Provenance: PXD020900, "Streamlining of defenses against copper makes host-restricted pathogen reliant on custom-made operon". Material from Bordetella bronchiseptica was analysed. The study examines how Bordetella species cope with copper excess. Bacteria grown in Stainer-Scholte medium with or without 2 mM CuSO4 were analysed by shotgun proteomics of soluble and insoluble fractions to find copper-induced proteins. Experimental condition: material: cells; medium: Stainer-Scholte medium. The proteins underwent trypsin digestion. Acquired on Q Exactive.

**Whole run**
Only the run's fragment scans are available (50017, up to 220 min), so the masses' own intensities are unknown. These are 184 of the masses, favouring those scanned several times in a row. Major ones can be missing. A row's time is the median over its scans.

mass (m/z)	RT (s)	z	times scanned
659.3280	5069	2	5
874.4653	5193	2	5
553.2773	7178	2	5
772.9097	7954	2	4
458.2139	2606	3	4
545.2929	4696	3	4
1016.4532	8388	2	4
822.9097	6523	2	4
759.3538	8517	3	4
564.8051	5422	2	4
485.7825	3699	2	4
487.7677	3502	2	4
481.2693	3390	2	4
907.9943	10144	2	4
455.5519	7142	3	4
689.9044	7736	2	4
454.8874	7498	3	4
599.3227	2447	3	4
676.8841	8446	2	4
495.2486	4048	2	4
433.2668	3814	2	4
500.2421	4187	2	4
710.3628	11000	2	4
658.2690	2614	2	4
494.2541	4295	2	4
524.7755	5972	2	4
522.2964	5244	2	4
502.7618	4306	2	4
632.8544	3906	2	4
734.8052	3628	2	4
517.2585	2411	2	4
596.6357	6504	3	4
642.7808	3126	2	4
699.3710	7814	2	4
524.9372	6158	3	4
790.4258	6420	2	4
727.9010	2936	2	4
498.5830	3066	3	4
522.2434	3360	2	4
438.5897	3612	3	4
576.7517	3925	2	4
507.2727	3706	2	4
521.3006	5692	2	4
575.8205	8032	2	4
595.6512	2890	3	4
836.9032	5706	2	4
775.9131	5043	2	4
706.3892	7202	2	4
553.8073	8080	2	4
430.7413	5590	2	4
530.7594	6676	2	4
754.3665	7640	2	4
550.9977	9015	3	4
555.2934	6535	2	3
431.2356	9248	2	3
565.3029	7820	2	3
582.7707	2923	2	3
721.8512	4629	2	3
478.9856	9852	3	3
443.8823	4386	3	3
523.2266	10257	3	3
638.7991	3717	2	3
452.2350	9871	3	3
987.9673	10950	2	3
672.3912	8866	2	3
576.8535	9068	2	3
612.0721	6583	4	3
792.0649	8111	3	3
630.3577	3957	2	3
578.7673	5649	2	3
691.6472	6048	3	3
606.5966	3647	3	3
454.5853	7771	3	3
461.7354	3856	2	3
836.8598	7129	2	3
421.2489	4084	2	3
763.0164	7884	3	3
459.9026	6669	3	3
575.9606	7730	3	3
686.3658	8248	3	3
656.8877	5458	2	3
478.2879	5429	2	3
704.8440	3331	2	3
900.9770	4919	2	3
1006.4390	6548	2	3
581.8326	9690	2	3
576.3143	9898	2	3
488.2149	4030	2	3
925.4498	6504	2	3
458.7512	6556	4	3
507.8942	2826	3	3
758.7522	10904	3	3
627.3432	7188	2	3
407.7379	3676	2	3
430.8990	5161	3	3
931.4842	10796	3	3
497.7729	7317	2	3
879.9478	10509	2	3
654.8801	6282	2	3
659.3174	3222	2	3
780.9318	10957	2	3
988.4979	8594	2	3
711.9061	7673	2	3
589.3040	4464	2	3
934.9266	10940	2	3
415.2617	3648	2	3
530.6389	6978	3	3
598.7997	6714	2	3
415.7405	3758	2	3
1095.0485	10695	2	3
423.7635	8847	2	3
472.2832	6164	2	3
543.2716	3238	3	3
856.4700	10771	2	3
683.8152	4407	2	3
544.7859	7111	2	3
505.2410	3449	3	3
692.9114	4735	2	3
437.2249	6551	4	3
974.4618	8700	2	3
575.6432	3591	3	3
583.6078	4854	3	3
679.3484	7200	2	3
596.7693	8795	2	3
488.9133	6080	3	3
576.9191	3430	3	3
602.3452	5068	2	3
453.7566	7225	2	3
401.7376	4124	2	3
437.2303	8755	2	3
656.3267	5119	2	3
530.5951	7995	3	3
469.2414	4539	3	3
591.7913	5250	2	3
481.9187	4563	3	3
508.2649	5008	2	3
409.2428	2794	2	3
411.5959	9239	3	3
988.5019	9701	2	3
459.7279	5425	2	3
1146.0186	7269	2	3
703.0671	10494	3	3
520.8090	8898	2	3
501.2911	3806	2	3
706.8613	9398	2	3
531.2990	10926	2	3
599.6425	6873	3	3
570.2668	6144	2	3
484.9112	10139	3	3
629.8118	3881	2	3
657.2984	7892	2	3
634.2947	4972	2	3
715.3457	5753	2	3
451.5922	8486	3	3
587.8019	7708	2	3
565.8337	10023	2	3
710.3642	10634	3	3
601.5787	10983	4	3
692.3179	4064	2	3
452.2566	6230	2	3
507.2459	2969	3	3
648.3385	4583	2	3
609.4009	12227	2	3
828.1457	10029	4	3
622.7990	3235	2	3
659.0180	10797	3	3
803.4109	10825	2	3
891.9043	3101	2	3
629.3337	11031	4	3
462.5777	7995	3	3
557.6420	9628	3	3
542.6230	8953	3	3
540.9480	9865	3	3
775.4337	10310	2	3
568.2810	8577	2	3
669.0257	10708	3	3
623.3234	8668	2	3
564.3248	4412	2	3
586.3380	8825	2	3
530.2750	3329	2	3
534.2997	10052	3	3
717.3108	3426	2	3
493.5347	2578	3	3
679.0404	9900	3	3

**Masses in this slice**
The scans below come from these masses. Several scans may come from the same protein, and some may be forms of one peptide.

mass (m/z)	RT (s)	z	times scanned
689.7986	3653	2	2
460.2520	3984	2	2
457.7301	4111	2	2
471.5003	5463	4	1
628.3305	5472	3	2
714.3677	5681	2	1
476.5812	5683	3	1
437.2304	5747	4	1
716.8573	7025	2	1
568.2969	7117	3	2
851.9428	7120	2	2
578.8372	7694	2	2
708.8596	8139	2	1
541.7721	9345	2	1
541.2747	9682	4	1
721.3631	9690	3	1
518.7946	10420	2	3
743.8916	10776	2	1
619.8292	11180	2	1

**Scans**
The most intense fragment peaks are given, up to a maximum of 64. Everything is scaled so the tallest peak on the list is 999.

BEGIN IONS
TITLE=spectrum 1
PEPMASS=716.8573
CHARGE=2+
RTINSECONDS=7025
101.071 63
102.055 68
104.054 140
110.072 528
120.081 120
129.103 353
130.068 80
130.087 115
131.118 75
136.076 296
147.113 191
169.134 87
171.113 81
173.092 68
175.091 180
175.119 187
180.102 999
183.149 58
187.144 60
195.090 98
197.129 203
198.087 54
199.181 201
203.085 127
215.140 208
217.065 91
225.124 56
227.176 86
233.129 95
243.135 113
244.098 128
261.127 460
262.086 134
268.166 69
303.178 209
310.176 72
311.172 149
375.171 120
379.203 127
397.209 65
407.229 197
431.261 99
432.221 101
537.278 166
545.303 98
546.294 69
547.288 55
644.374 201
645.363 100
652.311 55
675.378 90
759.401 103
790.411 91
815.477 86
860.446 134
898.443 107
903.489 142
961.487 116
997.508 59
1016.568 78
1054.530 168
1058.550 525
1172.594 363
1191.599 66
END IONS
Fragment ions: 175.119 y1, 303.178 y2, 432.221 y3, 545.303 y4, 644.374 y5, 759.401 y6, 860.446 y7, 961.487 y8, 1058.550 y9, 1172.594 y10, 261.127 b2, 375.171 b3, 197.129 b2-CH4SO, 311.172 b3-CH4SO, 233.129 a2, 101.071 imm. Q, 102.055 imm. E, 104.054 imm. M
Likeliest peptide: IM(+15.99)NPTTDVLEQR [99%]
Protein: O-acetylhomoserine aminocarboxypropyltransferase (L490_0814, A0ABR4RHG6)

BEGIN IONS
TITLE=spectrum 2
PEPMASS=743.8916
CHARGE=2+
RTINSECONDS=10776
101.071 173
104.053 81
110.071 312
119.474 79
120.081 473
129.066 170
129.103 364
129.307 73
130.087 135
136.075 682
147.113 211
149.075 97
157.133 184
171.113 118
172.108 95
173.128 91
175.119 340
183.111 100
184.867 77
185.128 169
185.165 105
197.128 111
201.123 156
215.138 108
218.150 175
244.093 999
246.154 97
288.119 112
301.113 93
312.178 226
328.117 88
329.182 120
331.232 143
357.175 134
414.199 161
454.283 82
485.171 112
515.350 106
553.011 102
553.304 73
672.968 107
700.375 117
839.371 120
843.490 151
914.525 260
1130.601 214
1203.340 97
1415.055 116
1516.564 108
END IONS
Fragment ions: 147.113 y1, 218.150 y2, 331.232 y3, 515.350 y5, 843.490 y8, 914.525 y9, 1130.601 y11, 129.066 b2, 244.093 b3, 357.175 b4, 129.103 y1-H2O, 130.087 y1-NH3, 201.123 y2-NH3, 101.071 a2, 329.182 a4, 288.119 internal SEA, 301.113 internal NDA, 414.199 internal EAVN
Likeliest peptide: AGDLSEAVNDALLAK [99%]
Protein: ThiF family protein (L490_3859, A0ABR4RA73)

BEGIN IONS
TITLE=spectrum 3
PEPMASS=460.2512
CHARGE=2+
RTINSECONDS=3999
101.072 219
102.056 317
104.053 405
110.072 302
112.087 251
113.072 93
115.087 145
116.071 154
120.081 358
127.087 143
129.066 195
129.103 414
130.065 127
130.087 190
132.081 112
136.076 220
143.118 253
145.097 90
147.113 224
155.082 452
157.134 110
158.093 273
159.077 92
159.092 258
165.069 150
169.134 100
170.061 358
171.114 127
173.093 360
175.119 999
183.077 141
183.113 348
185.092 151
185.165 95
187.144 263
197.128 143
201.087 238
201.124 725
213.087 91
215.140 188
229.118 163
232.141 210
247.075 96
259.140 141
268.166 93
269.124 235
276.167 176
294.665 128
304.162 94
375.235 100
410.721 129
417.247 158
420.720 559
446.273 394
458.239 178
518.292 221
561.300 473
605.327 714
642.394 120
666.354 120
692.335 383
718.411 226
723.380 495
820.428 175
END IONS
Fragment ions: 175.119 y1, 276.167 y2, 666.354 y5, 723.380 y6, 820.428 y7, 410.721 y7²⁺, 197.128 b2, 158.093 y1-NH3, 259.140 y2-NH3, 169.134 a2, 112.087 imm. R-NH3, 136.076 imm. Y
Likeliest peptide: VPGNIYTR [90%]
Protein: O-acetylhomoserine aminocarboxypropyltransferase (L490_0814, A0ABR4RHG6)
Another precursor seems to contribute: EAISTLER (2+, m/z 459.75): 201.087 b2, 304.162 y2, 417.247 y3, 518.292 y4, 605.327 y5, 718.411 y6

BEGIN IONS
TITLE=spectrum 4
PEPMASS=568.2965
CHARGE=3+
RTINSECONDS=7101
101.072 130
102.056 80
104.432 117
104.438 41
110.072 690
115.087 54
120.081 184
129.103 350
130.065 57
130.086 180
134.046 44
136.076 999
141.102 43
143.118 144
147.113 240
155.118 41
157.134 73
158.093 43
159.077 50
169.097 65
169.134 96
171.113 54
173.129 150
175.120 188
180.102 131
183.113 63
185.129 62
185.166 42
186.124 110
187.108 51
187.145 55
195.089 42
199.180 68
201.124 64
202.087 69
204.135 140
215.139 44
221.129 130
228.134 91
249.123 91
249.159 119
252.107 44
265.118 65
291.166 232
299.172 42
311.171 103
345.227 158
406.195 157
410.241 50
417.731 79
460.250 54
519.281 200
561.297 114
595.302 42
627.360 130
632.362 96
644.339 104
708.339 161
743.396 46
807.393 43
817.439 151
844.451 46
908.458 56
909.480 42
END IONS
Fragment ions: 147.113 y1, 204.135 y2, 291.166 y3, 406.195 y4, 519.281 y5, 632.362 y6, 817.439 y9, 129.103 y1-H2O, 130.086 y1-NH3, 186.124 y2-H2O, 187.108 y2-NH3, 195.089 y4-NH3²⁺, 743.396 y8-NH3, 249.159 a2, 143.118 internal LG-CO, 157.134 internal AI-CO, 159.077 internal GT, 171.113 internal LG, 173.129 internal SL-CO, 183.113 internal SL-H2O, 185.129 internal AI, 201.124 internal SL, 228.134 internal LGG, 252.107 internal GGH, 299.172 internal LGGA, 110.072 imm. H, 136.076 imm. Y
Likeliest peptide: YLGGHGTSLGGAIIDSGK [90%]
Protein: O-acetylhomoserine aminocarboxypropyltransferase (L490_0814, A0ABR4RHG6)

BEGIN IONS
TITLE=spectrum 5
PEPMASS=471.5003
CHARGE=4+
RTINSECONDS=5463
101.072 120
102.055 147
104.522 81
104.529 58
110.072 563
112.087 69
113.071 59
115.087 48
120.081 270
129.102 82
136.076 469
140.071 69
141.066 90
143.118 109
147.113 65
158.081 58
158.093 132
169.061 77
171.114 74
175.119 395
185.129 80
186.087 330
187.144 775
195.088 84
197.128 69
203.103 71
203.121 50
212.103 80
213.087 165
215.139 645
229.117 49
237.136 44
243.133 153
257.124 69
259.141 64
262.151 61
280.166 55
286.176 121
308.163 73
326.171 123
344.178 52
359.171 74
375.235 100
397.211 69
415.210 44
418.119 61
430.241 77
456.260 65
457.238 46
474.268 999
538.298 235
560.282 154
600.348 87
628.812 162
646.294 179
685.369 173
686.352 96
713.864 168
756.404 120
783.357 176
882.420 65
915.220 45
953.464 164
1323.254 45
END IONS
Fragment ions: 175.119 y1, 474.268 y4, 686.352 y6, 560.282 y10²⁺, 628.812 y11²⁺, 713.864 y13²⁺, 243.133 b2, 344.178 b3, 158.093 y1-NH3, 259.141 y2-NH3, 456.260 y4-H2O, 457.238 y4-NH3, 326.171 b3-H2O, 215.139 a2, 143.118 internal AV-CO, 171.114 internal AV, 185.129 internal IA, 195.088 internal HG, 203.103 internal TT, 213.087 internal PD, 237.136 internal VH, 286.176 internal TIA, 102.055 imm. E, 110.072 imm. H, 112.087 imm. R-NH3, 136.076 imm. Y
Likeliest peptide: LETIAVHGGYRPDPTTR [99%]
Protein: O-acetylhomoserine aminocarboxypropyltransferase (L490_0814, A0ABR4RHG6)

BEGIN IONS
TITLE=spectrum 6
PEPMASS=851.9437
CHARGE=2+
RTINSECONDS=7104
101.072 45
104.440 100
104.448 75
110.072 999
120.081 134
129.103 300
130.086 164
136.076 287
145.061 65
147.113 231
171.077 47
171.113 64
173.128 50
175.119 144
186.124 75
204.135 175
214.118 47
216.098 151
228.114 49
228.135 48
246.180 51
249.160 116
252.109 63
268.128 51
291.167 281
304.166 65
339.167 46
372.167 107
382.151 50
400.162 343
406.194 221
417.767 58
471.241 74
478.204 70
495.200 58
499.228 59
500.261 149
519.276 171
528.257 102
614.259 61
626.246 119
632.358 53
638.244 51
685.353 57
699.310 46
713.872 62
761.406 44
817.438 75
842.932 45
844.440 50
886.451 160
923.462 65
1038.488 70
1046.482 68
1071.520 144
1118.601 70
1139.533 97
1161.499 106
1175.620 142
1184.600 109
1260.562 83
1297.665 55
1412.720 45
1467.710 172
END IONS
Same neutral mass as scan 4, at another charge and at about the same time. Shared peaks include that scan's y1, y2, y3, y4, y5, y6 and y9.
Fragment ions: 147.113 y1, 204.135 y2, 291.167 y3, 406.194 y4, 519.276 y5, 632.358 y6, 817.438 y9, 1118.601 y12, 1175.620 y13, 685.353 y15²⁺, 713.872 y16²⁺, 528.257 b5, 886.451 b9, 1071.520 b12, 1184.600 b13, 1297.665 b14, 1412.720 b15, 129.103 y1-H2O, 130.086 y1-NH3, 186.124 y2-H2O, 761.406 y17-H2O²⁺, 249.160 a2, 500.261 a5, 842.932 p-H2O²⁺, 145.061 internal SG, 171.113 internal LG, 228.135 internal LGG, 252.109 internal GGH, 110.072 imm. H, 136.076 imm. Y
Likeliest peptide: YLGGHGTSLGGAIIDSGK [99%]
Protein: O-acetylhomoserine aminocarboxypropyltransferase (L490_0814, A0ABR4RHG6)

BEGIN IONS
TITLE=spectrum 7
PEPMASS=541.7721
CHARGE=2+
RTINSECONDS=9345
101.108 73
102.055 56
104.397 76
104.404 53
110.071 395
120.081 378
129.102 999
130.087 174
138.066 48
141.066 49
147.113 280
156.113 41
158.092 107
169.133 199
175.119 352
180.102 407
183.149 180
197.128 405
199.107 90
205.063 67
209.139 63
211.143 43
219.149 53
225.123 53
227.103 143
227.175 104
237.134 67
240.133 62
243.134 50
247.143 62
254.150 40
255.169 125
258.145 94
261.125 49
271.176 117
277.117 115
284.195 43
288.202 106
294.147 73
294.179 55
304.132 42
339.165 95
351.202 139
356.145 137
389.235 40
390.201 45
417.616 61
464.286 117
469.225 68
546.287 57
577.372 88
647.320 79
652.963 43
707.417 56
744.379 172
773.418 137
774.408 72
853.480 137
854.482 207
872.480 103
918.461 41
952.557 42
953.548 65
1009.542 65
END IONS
Fragment ions: 147.113 y1, 389.235 y3, 647.320 y5, 744.379 y6, 225.123 b2, 339.165 b3, 129.102 y1-H2O, 130.087 y1-NH3, 258.145 y2-H2O, 197.128 a2, 101.108 imm. K, 102.055 imm. E
Likeliest peptide: (-17.03)-QLNPEELEK [99%]
Protein: O-acetylhomoserine aminocarboxypropyltransferase (L490_0814, A0ABR4RHG6)
Another precursor seems to contribute: KVFELLGFK (2+, m/z 540.83): 294.179 y2, 351.202 y3, 464.286 y4, 577.372 y5, 853.480 y7

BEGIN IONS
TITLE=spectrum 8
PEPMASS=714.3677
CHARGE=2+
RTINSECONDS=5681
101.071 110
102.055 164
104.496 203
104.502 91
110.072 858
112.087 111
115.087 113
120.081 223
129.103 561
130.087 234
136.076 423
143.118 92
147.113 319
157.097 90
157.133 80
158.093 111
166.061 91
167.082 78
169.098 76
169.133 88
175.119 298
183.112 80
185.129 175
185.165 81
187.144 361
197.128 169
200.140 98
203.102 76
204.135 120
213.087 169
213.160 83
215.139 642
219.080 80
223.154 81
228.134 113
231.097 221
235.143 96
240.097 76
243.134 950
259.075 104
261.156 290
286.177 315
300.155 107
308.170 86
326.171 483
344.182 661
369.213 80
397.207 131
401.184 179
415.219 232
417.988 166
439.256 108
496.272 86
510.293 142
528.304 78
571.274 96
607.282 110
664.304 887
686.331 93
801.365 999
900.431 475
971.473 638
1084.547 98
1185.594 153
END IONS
Compared with scan 5, the neutral mass is about 455.25 Da lighter. The peaks in common include that scan's b2 and b3. Moved by the same mass, divided by the ion's charge: that scan's y6 to 231.097 (y2 here), y11²⁺ to 401.184 (y7²⁺ here).
Fragment ions: 231.097 y2, 607.282 y5, 664.304 y6, 801.365 y7, 401.184 y7²⁺, 900.431 y8, 971.473 y9, 1084.547 y10, 1185.594 y11, 243.134 b2, 344.182 b3, 528.304 b5, 213.087 y2-H2O, 326.171 b3-H2O, 439.256 b4-H2O, 510.293 b5-H2O, 215.139 a2, 157.133 internal IA-CO, 185.129 internal IA, 286.177 internal TIA, 308.170 internal AVH, 415.219 internal ETIA, 102.055 imm. E, 110.072 imm. H, 112.087 imm. R-NH3, 136.076 imm. Y
Likeliest peptide: LETIAVHGGYRPD [99%]
Protein: O-acetylhomoserine aminocarboxypropyltransferase (L490_0814, A0ABR4RHG6)

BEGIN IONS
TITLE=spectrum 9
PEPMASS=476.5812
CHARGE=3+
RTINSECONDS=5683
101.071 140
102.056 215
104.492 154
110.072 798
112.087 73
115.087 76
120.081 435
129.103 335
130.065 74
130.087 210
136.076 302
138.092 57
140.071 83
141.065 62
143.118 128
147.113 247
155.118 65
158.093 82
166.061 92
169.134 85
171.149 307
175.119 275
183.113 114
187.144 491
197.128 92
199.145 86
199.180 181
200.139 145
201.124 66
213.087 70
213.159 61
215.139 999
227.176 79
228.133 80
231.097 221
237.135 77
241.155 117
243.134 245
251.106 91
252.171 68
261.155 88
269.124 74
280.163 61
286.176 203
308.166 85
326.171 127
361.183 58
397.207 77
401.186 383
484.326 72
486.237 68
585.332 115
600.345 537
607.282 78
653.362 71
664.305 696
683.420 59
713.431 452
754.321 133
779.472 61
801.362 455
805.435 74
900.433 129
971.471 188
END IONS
Same neutral mass as scan 8, at another charge and at about the same time. The peaks in common include that scan's b2, y2, y5, y6, y7, y7²⁺, y8 and y9.
Fragment ions: 231.097 y2, 607.282 y5, 664.305 y6, 801.362 y7, 401.186 y7²⁺, 900.433 y8, 971.471 y9, 486.237 y9²⁺, 243.134 b2, 213.087 y2-H2O, 326.171 b3-H2O, 215.139 a2, 286.176 internal TIA, 102.056 imm. E, 110.072 imm. H, 112.087 imm. R-NH3, 136.076 imm. Y
Likeliest peptide: LETIAVHGGYRPD [99%]
Protein: O-acetylhomoserine aminocarboxypropyltransferase (L490_0814, A0ABR4RHG6)

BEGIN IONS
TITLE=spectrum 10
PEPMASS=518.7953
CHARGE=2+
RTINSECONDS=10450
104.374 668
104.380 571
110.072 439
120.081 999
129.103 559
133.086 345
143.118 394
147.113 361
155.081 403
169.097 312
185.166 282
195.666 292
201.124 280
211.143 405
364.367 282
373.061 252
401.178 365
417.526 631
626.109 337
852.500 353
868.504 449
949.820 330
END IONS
Fragment ions: 147.113 y1, 868.504 y8, 169.097 b2, 129.103 y1-H2O, 120.081 imm. F
Likeliest peptide: APGLFTFGVK [60%]
Protein: O-acetylhomoserine aminocarboxypropyltransferase (L490_0814, A0ABR4RHG6), if the peptide is right

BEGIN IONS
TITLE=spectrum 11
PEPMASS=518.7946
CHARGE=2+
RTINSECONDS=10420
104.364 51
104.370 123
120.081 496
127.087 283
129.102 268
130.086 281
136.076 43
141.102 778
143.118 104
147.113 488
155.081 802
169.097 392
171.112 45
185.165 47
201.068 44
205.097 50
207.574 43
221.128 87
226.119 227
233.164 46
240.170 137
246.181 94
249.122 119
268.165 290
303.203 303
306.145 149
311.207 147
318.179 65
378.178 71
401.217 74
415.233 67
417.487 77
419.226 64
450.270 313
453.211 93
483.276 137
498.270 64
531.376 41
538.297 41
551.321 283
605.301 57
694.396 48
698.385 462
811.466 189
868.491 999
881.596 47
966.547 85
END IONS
Fragment ions: 147.113 y1, 246.181 y2, 303.203 y3, 450.270 y4, 551.321 y5, 698.385 y6, 811.466 y7, 868.491 y8, 483.276 y9²⁺, 169.097 b2, 226.119 b3, 129.102 y1-H2O, 130.086 y1-NH3, 141.102 a2, 127.087 internal PG-CO, 143.118 internal GL-CO, 155.081 internal PG, 171.112 internal GL, 205.097 internal FG, 221.128 internal FT-CO, 249.122 internal FT, 268.165 internal PGL, 306.145 internal TFG, 318.179 internal GLF, 415.233 internal PGLF, 419.226 internal GLFT, 453.211 internal FTFG, 120.081 imm. F
Likeliest peptide: APGLFTFGVK [99%]
Protein: O-acetylhomoserine aminocarboxypropyltransferase (L490_0814, A0ABR4RHG6)

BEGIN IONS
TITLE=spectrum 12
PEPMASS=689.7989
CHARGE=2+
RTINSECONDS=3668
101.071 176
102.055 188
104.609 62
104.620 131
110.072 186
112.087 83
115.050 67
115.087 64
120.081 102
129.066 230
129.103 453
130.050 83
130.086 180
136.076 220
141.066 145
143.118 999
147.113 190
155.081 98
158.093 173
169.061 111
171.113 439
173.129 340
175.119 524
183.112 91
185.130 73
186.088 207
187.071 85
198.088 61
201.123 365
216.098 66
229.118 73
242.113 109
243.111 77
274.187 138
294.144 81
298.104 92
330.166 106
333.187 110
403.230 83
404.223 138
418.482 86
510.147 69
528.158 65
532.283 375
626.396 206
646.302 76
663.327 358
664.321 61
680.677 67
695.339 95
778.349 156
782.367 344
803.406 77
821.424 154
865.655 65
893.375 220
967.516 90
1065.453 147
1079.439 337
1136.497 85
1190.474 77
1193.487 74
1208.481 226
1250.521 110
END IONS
Fragment ions: 175.119 y1, 333.187 y3, 404.223 y4, 532.283 y6, 663.327 y7, 778.349 y8, 893.375 y9, 1079.439 y11, 1208.481 y12, 171.113 b2, 158.093 y1-NH3, 646.302 y7-NH3, 1190.474 y12-H2O, 143.118 a2, 102.055 imm. E, 112.087 imm. R-NH3
Likeliest peptide: AVEGEDDMGAAGTR [99%]
Protein: ThiF family protein (L490_3859, A0ABR4RA73)

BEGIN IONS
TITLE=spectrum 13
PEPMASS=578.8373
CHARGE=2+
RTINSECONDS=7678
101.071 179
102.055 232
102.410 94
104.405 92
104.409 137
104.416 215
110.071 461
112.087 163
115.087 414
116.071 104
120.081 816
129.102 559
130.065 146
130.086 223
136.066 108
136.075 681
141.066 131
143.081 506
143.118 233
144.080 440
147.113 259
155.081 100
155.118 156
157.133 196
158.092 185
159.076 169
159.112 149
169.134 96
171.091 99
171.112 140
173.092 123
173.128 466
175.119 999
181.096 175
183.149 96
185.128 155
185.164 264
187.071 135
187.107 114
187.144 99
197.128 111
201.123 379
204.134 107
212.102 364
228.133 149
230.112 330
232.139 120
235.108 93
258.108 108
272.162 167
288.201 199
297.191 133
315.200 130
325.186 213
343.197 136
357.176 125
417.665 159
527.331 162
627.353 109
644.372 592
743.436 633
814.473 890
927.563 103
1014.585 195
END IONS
Fragment ions: -
Likeliest peptide: unidentified

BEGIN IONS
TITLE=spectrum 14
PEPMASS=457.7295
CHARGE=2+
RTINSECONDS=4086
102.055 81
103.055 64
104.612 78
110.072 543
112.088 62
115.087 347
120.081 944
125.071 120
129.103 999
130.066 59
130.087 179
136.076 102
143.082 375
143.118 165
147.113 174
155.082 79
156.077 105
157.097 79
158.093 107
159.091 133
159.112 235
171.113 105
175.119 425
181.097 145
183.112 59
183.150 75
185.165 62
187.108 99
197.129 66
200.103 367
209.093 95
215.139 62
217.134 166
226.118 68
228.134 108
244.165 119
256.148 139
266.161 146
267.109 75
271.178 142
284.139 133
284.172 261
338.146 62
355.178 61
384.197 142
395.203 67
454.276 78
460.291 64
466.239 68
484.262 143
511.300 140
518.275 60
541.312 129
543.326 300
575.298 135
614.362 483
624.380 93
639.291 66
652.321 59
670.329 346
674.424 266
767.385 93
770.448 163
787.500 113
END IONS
Fragment ions: 147.113 y1, 284.172 y2, 670.329 y5, 767.385 y6, 384.197 y6²⁺, 129.103 y1-H2O, 130.087 y1-NH3, 266.161 y2-H2O, 395.203 y3-H2O, 466.239 y4-H2O, 652.321 y5-H2O, 217.134 a2, 338.146 internal AEH, 355.178 internal PWA, 102.055 imm. E, 110.072 imm. H, 120.081 imm. F, 159.091 imm. W
Likeliest peptide: FPWAEHK [65%]
Protein: O-acetylhomoserine aminocarboxypropyltransferase (L490_0814, A0ABR4RHG6), if the peptide is right
Another precursor seems to contribute: AAGVAGPLTR (2+, m/z 456.77): 143.082 b2, 175.119 y1, 200.103 b3, 543.326 y5, 614.362 y6, 770.448 y8

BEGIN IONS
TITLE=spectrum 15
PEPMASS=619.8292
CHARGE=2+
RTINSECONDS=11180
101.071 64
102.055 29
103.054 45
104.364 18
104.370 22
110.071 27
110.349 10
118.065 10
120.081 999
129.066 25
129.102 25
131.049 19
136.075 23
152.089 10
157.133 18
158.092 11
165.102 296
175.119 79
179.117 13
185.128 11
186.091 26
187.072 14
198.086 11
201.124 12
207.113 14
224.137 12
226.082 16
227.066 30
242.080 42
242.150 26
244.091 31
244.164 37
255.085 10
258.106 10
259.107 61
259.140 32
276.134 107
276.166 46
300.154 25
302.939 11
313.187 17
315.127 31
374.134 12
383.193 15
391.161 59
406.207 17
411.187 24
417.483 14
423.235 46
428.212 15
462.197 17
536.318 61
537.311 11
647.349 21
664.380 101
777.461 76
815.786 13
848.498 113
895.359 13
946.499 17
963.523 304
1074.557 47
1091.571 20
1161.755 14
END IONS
Fragment ions: 175.119 y1, 276.166 y2, 423.235 y3, 536.318 y4, 664.380 y5, 777.461 y6, 848.498 y7, 963.523 y8, 276.134 b2, 391.161 b3, 462.197 b4, 158.092 y1-NH3, 259.140 y2-NH3, 406.207 y3-NH3, 647.349 y5-NH3, 946.499 y8-NH3, 1074.557 y9-NH3, 259.107 b2-NH3, 374.134 b3-NH3, 157.133 internal AL-CO, 185.128 internal AL, 187.072 internal DA, 242.150 internal LQ, 244.091 internal QD, 300.154 internal DAL, 313.187 internal ALQ, 315.127 internal QDA, 428.212 internal QDAL, 101.071 imm. Q, 120.081 imm. F
Likeliest peptide: FQDALQLFTR [99%]
Protein: O-acetylhomoserine aminocarboxypropyltransferase (L490_0814, A0ABR4RHG6)

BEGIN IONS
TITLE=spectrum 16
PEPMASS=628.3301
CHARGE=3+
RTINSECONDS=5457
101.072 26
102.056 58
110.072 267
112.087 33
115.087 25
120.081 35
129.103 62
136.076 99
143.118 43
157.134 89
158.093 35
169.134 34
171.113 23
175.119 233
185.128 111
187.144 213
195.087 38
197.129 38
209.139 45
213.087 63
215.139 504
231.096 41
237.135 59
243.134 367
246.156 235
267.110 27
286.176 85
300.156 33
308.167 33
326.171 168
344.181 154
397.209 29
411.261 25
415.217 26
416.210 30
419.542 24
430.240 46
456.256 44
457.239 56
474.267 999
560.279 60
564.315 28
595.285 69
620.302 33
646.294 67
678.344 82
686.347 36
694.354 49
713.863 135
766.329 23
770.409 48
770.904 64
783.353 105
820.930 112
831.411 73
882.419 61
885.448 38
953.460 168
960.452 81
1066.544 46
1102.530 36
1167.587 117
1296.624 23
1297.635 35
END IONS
Same neutral mass as scan 5, at another charge and at about the same time. The peaks in common include that scan's b2, b3, y1, y4, y6, y10²⁺ and y13²⁺.
Fragment ions: 175.119 y1, 474.267 y4, 686.347 y6, 560.279 y10²⁺, 678.344 y12²⁺, 713.863 y13²⁺, 770.409 y14²⁺, 820.930 y15²⁺, 885.448 y16²⁺, 243.134 b2, 344.181 b3, 158.093 y1-NH3, 456.256 y4-H2O, 457.239 y4-NH3, 1102.530 y10-NH3, 620.302 y11-NH3²⁺, 326.171 b3-H2O, 215.139 a2, 143.118 internal AV-CO, 157.134 internal IA-CO, 171.113 internal AV, 185.128 internal IA, 195.087 internal HG, 209.139 internal VH-CO, 213.087 internal PD, 231.096 internal ET, 237.135 internal VH, 286.176 internal TIA, 300.156 internal PTT, 415.217 internal ETIA, 102.056 imm. E, 110.072 imm. H, 112.087 imm. R-NH3, 136.076 imm. Y, 770.904 y14²⁺ isotope
Likeliest peptide: LETIAVHGGYRPDPTTR [99%]
Protein: O-acetylhomoserine aminocarboxypropyltransferase (L490_0814, A0ABR4RHG6)

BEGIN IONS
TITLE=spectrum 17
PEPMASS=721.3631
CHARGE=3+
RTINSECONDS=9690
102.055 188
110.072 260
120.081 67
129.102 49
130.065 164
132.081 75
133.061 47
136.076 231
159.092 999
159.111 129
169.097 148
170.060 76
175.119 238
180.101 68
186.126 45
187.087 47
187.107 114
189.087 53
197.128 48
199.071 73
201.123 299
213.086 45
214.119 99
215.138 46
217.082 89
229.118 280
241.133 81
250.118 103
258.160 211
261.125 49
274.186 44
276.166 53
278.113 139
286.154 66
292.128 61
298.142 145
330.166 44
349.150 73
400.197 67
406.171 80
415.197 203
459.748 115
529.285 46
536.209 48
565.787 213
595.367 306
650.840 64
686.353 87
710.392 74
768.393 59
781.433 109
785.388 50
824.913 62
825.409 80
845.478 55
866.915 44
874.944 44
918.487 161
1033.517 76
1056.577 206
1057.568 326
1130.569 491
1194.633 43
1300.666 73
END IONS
Fragment ions: 175.119 y1, 274.186 y2, 595.367 y5, 710.392 y6, 781.433 y7, 918.487 y8, 459.748 y8²⁺, 1033.517 y9, 1130.569 y10, 565.787 y10²⁺, 1300.666 y12, 650.840 y12²⁺, 686.353 y13²⁺, 824.913 y15²⁺, 229.118 b2, 415.197 b3, 201.123 a2, 213.086 internal PD, 214.119 internal VN, 250.118 internal NY-CO, 258.160 internal WV-CO, 278.113 internal NY, 286.154 internal WV, 292.128 internal YAG, 349.150 internal NYA, 400.197 internal WVN, 406.171 internal NYAG, 536.209 internal PDHAD, 102.055 imm. E, 110.072 imm. H, 136.076 imm. Y, 159.092 imm. W, 825.409 y15²⁺ isotope
Likeliest peptide: VEWVNYAGLPDHADHALVR [99%]
Protein: O-acetylhomoserine aminocarboxypropyltransferase (L490_0814, A0ABR4RHG6)

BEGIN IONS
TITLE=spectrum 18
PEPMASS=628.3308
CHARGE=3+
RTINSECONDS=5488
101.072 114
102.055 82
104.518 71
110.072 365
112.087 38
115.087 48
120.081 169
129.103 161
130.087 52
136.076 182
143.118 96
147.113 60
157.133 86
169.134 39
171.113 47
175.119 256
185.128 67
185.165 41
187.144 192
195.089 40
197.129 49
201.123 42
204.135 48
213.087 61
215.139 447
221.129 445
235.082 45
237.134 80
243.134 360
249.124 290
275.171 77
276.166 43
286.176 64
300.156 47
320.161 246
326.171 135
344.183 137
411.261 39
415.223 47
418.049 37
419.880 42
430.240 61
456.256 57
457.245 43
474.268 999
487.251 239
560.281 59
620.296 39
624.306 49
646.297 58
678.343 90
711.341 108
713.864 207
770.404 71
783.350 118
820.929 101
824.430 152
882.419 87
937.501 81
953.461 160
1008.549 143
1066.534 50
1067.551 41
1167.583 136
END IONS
The same neutral mass as scan 5, in a different charge state and at about the same time. Shared peaks include scan 5's b2, b3, y1, y4, y10²⁺ and y13²⁺.
Fragment ions: 175.119 y1, 276.166 y2, 474.268 y4, 560.281 y10²⁺, 678.343 y12²⁺, 713.864 y13²⁺, 770.404 y14²⁺, 820.929 y15²⁺, 243.134 b2, 344.183 b3, 456.256 y4-H2O, 457.245 y4-NH3, 824.430 y7-H2O, 620.296 y11-NH3²⁺, 326.171 b3-H2O, 215.139 a2, 143.118 internal AV-CO, 157.133 internal IA-CO, 171.113 internal AV, 185.128 internal IA, 195.089 internal HG, 213.087 internal PD, 237.134 internal VH, 286.176 internal TIA, 300.156 internal PTT, 102.055 imm. E, 110.072 imm. H, 112.087 imm. R-NH3, 136.076 imm. Y
Likeliest peptide: LETIAVHGGYRPDPTTR [99%]
Protein: O-acetylhomoserine aminocarboxypropyltransferase (L490_0814, A0ABR4RHG6)

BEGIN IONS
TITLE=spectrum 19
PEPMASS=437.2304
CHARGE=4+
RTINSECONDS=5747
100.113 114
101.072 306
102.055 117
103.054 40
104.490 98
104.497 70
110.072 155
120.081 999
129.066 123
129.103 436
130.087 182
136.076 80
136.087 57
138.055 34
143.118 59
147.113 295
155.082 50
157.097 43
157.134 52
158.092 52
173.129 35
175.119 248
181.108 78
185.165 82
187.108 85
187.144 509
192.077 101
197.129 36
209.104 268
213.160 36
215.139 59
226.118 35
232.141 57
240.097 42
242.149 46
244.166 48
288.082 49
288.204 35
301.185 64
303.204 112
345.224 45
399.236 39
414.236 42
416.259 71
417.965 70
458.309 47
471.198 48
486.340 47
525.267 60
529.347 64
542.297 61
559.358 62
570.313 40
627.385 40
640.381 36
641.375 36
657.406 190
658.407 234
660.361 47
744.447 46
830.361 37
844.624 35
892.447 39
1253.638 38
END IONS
Fragment ions: -
Likeliest peptide: unidentified

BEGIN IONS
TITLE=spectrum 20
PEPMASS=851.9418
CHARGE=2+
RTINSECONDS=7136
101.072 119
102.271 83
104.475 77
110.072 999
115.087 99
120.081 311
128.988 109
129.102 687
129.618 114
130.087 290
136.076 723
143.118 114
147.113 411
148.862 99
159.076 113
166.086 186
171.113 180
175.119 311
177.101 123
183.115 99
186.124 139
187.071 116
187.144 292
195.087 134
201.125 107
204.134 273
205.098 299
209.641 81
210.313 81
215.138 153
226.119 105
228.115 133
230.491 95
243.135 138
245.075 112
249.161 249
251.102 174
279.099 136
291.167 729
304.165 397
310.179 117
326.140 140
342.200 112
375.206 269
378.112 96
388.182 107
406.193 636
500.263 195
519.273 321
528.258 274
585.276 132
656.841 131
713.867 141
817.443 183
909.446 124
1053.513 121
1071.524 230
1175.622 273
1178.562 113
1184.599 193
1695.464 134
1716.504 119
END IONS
Same neutral mass as scan 4, in a different charge state. The peaks in common include scan 4's y1, y2, y3, y4, y5 and y9.
Fragment ions: 147.113 y1, 204.134 y2, 291.167 y3, 406.193 y4, 519.273 y5, 817.443 y9, 1175.622 y13, 656.841 y14²⁺, 713.867 y16²⁺, 528.258 b5, 585.276 b6, 1071.524 b12, 1184.599 b13, 129.102 y1-H2O, 130.087 y1-NH3, 186.124 y2-H2O, 388.182 y4-H2O, 1053.513 b12-H2O, 249.161 a2, 500.263 a5, 143.118 internal LG-CO, 159.076 internal GT, 171.113 internal LG, 183.115 internal SL-H2O, 195.087 internal GH, 201.125 internal SL, 342.200 internal IID, 110.072 imm. H, 136.076 imm. Y
Likeliest peptide: YLGGHGTSLGGAIIDSGK [99%]
Protein: O-acetylhomoserine aminocarboxypropyltransferase (L490_0814, A0ABR4RHG6)

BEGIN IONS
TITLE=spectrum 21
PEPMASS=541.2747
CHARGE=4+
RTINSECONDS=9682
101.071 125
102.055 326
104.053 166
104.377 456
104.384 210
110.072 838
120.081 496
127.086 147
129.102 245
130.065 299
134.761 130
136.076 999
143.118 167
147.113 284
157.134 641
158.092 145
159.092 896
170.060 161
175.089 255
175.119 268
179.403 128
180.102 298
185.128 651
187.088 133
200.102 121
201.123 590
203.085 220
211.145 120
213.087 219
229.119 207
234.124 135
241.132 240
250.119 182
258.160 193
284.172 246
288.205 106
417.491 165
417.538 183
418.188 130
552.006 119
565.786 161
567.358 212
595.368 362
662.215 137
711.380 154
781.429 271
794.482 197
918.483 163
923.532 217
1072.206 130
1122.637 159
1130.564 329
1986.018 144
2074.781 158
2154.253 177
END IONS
The same neutral mass as scan 17, in a different charge state and at about the same time. Shared peaks include that scan's b2, y1, y5, y7, y8, y10 and y10²⁺.
Fragment ions: 175.119 y1, 595.368 y5, 781.429 y7, 918.483 y8, 1130.564 y10, 565.786 y10²⁺, 229.119 b2, 158.092 y1-NH3, 201.123 a2, 102.055 imm. E, 110.072 imm. H, 136.076 imm. Y, 159.092 imm. W
Likeliest peptide: VEWVNYAGLPDHADHALVR [90%]
Protein: O-acetylhomoserine aminocarboxypropyltransferase (L490_0814, A0ABR4RHG6)

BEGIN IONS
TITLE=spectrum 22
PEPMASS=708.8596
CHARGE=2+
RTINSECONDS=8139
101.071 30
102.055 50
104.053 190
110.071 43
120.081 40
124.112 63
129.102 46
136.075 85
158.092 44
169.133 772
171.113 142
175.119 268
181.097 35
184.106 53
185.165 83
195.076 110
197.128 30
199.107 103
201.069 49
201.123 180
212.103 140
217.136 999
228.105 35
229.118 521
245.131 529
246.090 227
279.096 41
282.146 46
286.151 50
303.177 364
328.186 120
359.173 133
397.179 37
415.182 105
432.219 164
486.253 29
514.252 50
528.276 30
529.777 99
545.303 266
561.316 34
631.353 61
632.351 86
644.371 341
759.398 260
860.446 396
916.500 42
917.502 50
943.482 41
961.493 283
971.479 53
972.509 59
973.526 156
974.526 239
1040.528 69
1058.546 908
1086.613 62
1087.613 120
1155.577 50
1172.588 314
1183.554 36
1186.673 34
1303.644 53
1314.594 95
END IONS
Compared with scan 1, this peptide measures about 16.00 Da lighter. Recurring here: that scan's y3, y4, y5, y6, y7, y8, y9 and y10. Shifted by that mass: scan 1's b2 to 245.131, b3 to 359.173.
Fragment ions: 175.119 y1, 303.177 y2, 432.219 y3, 545.303 y4, 644.371 y5, 759.398 y6, 860.446 y7, 961.493 y8, 1058.546 y9, 529.777 y9²⁺, 1172.588 y10, 245.131 b2, 359.173 b3, 158.092 y1-NH3, 286.151 y2-NH3, 528.276 y4-NH3, 943.482 y8-H2O, 1040.528 y9-H2O, 217.136 a2, 171.113 internal PT-CO, 181.097 internal PT-H2O, 184.106 internal NP-CO, 199.107 internal PT, 212.103 internal NP, 246.090 internal MN, 328.186 internal DVL, 415.182 internal PTTD, 514.252 internal PTTDV, 101.071 imm. Q, 102.055 imm. E, 104.053 imm. M
Likeliest peptide: IMNPTTDVLEQR [99%]
Protein: O-acetylhomoserine aminocarboxypropyltransferase (L490_0814, A0ABR4RHG6)

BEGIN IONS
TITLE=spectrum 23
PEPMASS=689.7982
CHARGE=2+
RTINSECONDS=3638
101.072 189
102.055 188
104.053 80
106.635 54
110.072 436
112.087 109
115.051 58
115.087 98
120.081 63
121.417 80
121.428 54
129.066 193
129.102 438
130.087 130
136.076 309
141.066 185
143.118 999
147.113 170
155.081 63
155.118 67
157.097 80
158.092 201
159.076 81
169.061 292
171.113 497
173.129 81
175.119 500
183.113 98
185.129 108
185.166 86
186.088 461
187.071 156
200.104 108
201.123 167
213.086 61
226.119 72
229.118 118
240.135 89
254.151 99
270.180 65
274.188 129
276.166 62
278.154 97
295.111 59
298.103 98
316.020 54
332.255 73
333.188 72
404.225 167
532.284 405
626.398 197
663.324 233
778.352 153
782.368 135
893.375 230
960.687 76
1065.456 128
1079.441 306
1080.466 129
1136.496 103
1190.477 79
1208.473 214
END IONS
The same precursor as scan 12. Shared peaks include that scan's y3, y4, y6, y7, y8, y9, y11 and y12.
Fragment ions: 175.119 y1, 276.166 y2, 333.188 y3, 404.225 y4, 532.284 y6, 663.324 y7, 778.352 y8, 893.375 y9, 1079.441 y11, 1208.473 y12, 171.113 b2, 158.092 y1-NH3, 1190.477 y12-H2O, 143.118 a2, 200.104 internal GAA, 102.055 imm. E, 104.053 imm. M, 112.087 imm. R-NH3
Likeliest peptide: AVEGEDDMGAAGTR [99%]
Protein: ThiF family protein (L490_3859, A0ABR4RA73)

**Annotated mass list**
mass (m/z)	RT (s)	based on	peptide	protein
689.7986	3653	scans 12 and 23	AVEGEDDMGAAGTR	ThiF family protein (A0ABR4RA73)
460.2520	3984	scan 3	VPGNIYTR	O-acetylhomoserine aminocarboxypropyltransferase (A0ABR4RHG6)
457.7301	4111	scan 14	FPWAEHK (uncertain)	O-acetylhomoserine aminocarboxypropyltransferase (A0ABR4RHG6), if the peptide is right
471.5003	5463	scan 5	LETIAVHGGYRPDPTTR	O-acetylhomoserine aminocarboxypropyltransferase (A0ABR4RHG6)
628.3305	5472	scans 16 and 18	LETIAVHGGYRPDPTTR	O-acetylhomoserine aminocarboxypropyltransferase (A0ABR4RHG6)
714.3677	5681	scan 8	LETIAVHGGYRPD	O-acetylhomoserine aminocarboxypropyltransferase (A0ABR4RHG6)
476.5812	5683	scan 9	LETIAVHGGYRPD	O-acetylhomoserine aminocarboxypropyltransferase (A0ABR4RHG6)
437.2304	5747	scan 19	unlabelled	-
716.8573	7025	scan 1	IM(+15.99)NPTTDVLEQR	O-acetylhomoserine aminocarboxypropyltransferase (A0ABR4RHG6)
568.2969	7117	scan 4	YLGGHGTSLGGAIIDSGK	O-acetylhomoserine aminocarboxypropyltransferase (A0ABR4RHG6)
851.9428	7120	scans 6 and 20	YLGGHGTSLGGAIIDSGK	O-acetylhomoserine aminocarboxypropyltransferase (A0ABR4RHG6)
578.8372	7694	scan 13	unlabelled	-
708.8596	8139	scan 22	IMNPTTDVLEQR	O-acetylhomoserine aminocarboxypropyltransferase (A0ABR4RHG6)
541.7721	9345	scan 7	(-17.03)-QLNPEELEK	O-acetylhomoserine aminocarboxypropyltransferase (A0ABR4RHG6)
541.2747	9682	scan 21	VEWVNYAGLPDHADHALVR	O-acetylhomoserine aminocarboxypropyltransferase (A0ABR4RHG6)
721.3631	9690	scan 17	VEWVNYAGLPDHADHALVR	O-acetylhomoserine aminocarboxypropyltransferase (A0ABR4RHG6)
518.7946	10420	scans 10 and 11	APGLFTFGVK	O-acetylhomoserine aminocarboxypropyltransferase (A0ABR4RHG6)
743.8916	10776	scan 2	AGDLSEAVNDALLAK	ThiF family protein (A0ABR4RA73)
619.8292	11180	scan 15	FQDALQLFTR	O-acetylhomoserine aminocarboxypropyltransferase (A0ABR4RHG6)

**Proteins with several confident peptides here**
- Scans 1, 3, 4, 5, 6, 7, 8, 9, 11, 15, 16, 17, 18, 20, 21 and 22: 9 peptides of O-acetylhomoserine aminocarboxypropyltransferase (L490_0814, A0ABR4RHG6). These scans cover residues 11-27, 55-74, 213-230, 319-337, 344-353, 362-371 and 392-400 of its 431 residues. Scans 10 and 14 may belong here too.
- Scans 2, 12 and 23: 2 peptides of ThiF family protein (L490_3859, A0ABR4RA73). These scans cover residues 167-181 and 229-242 of its 281 residues.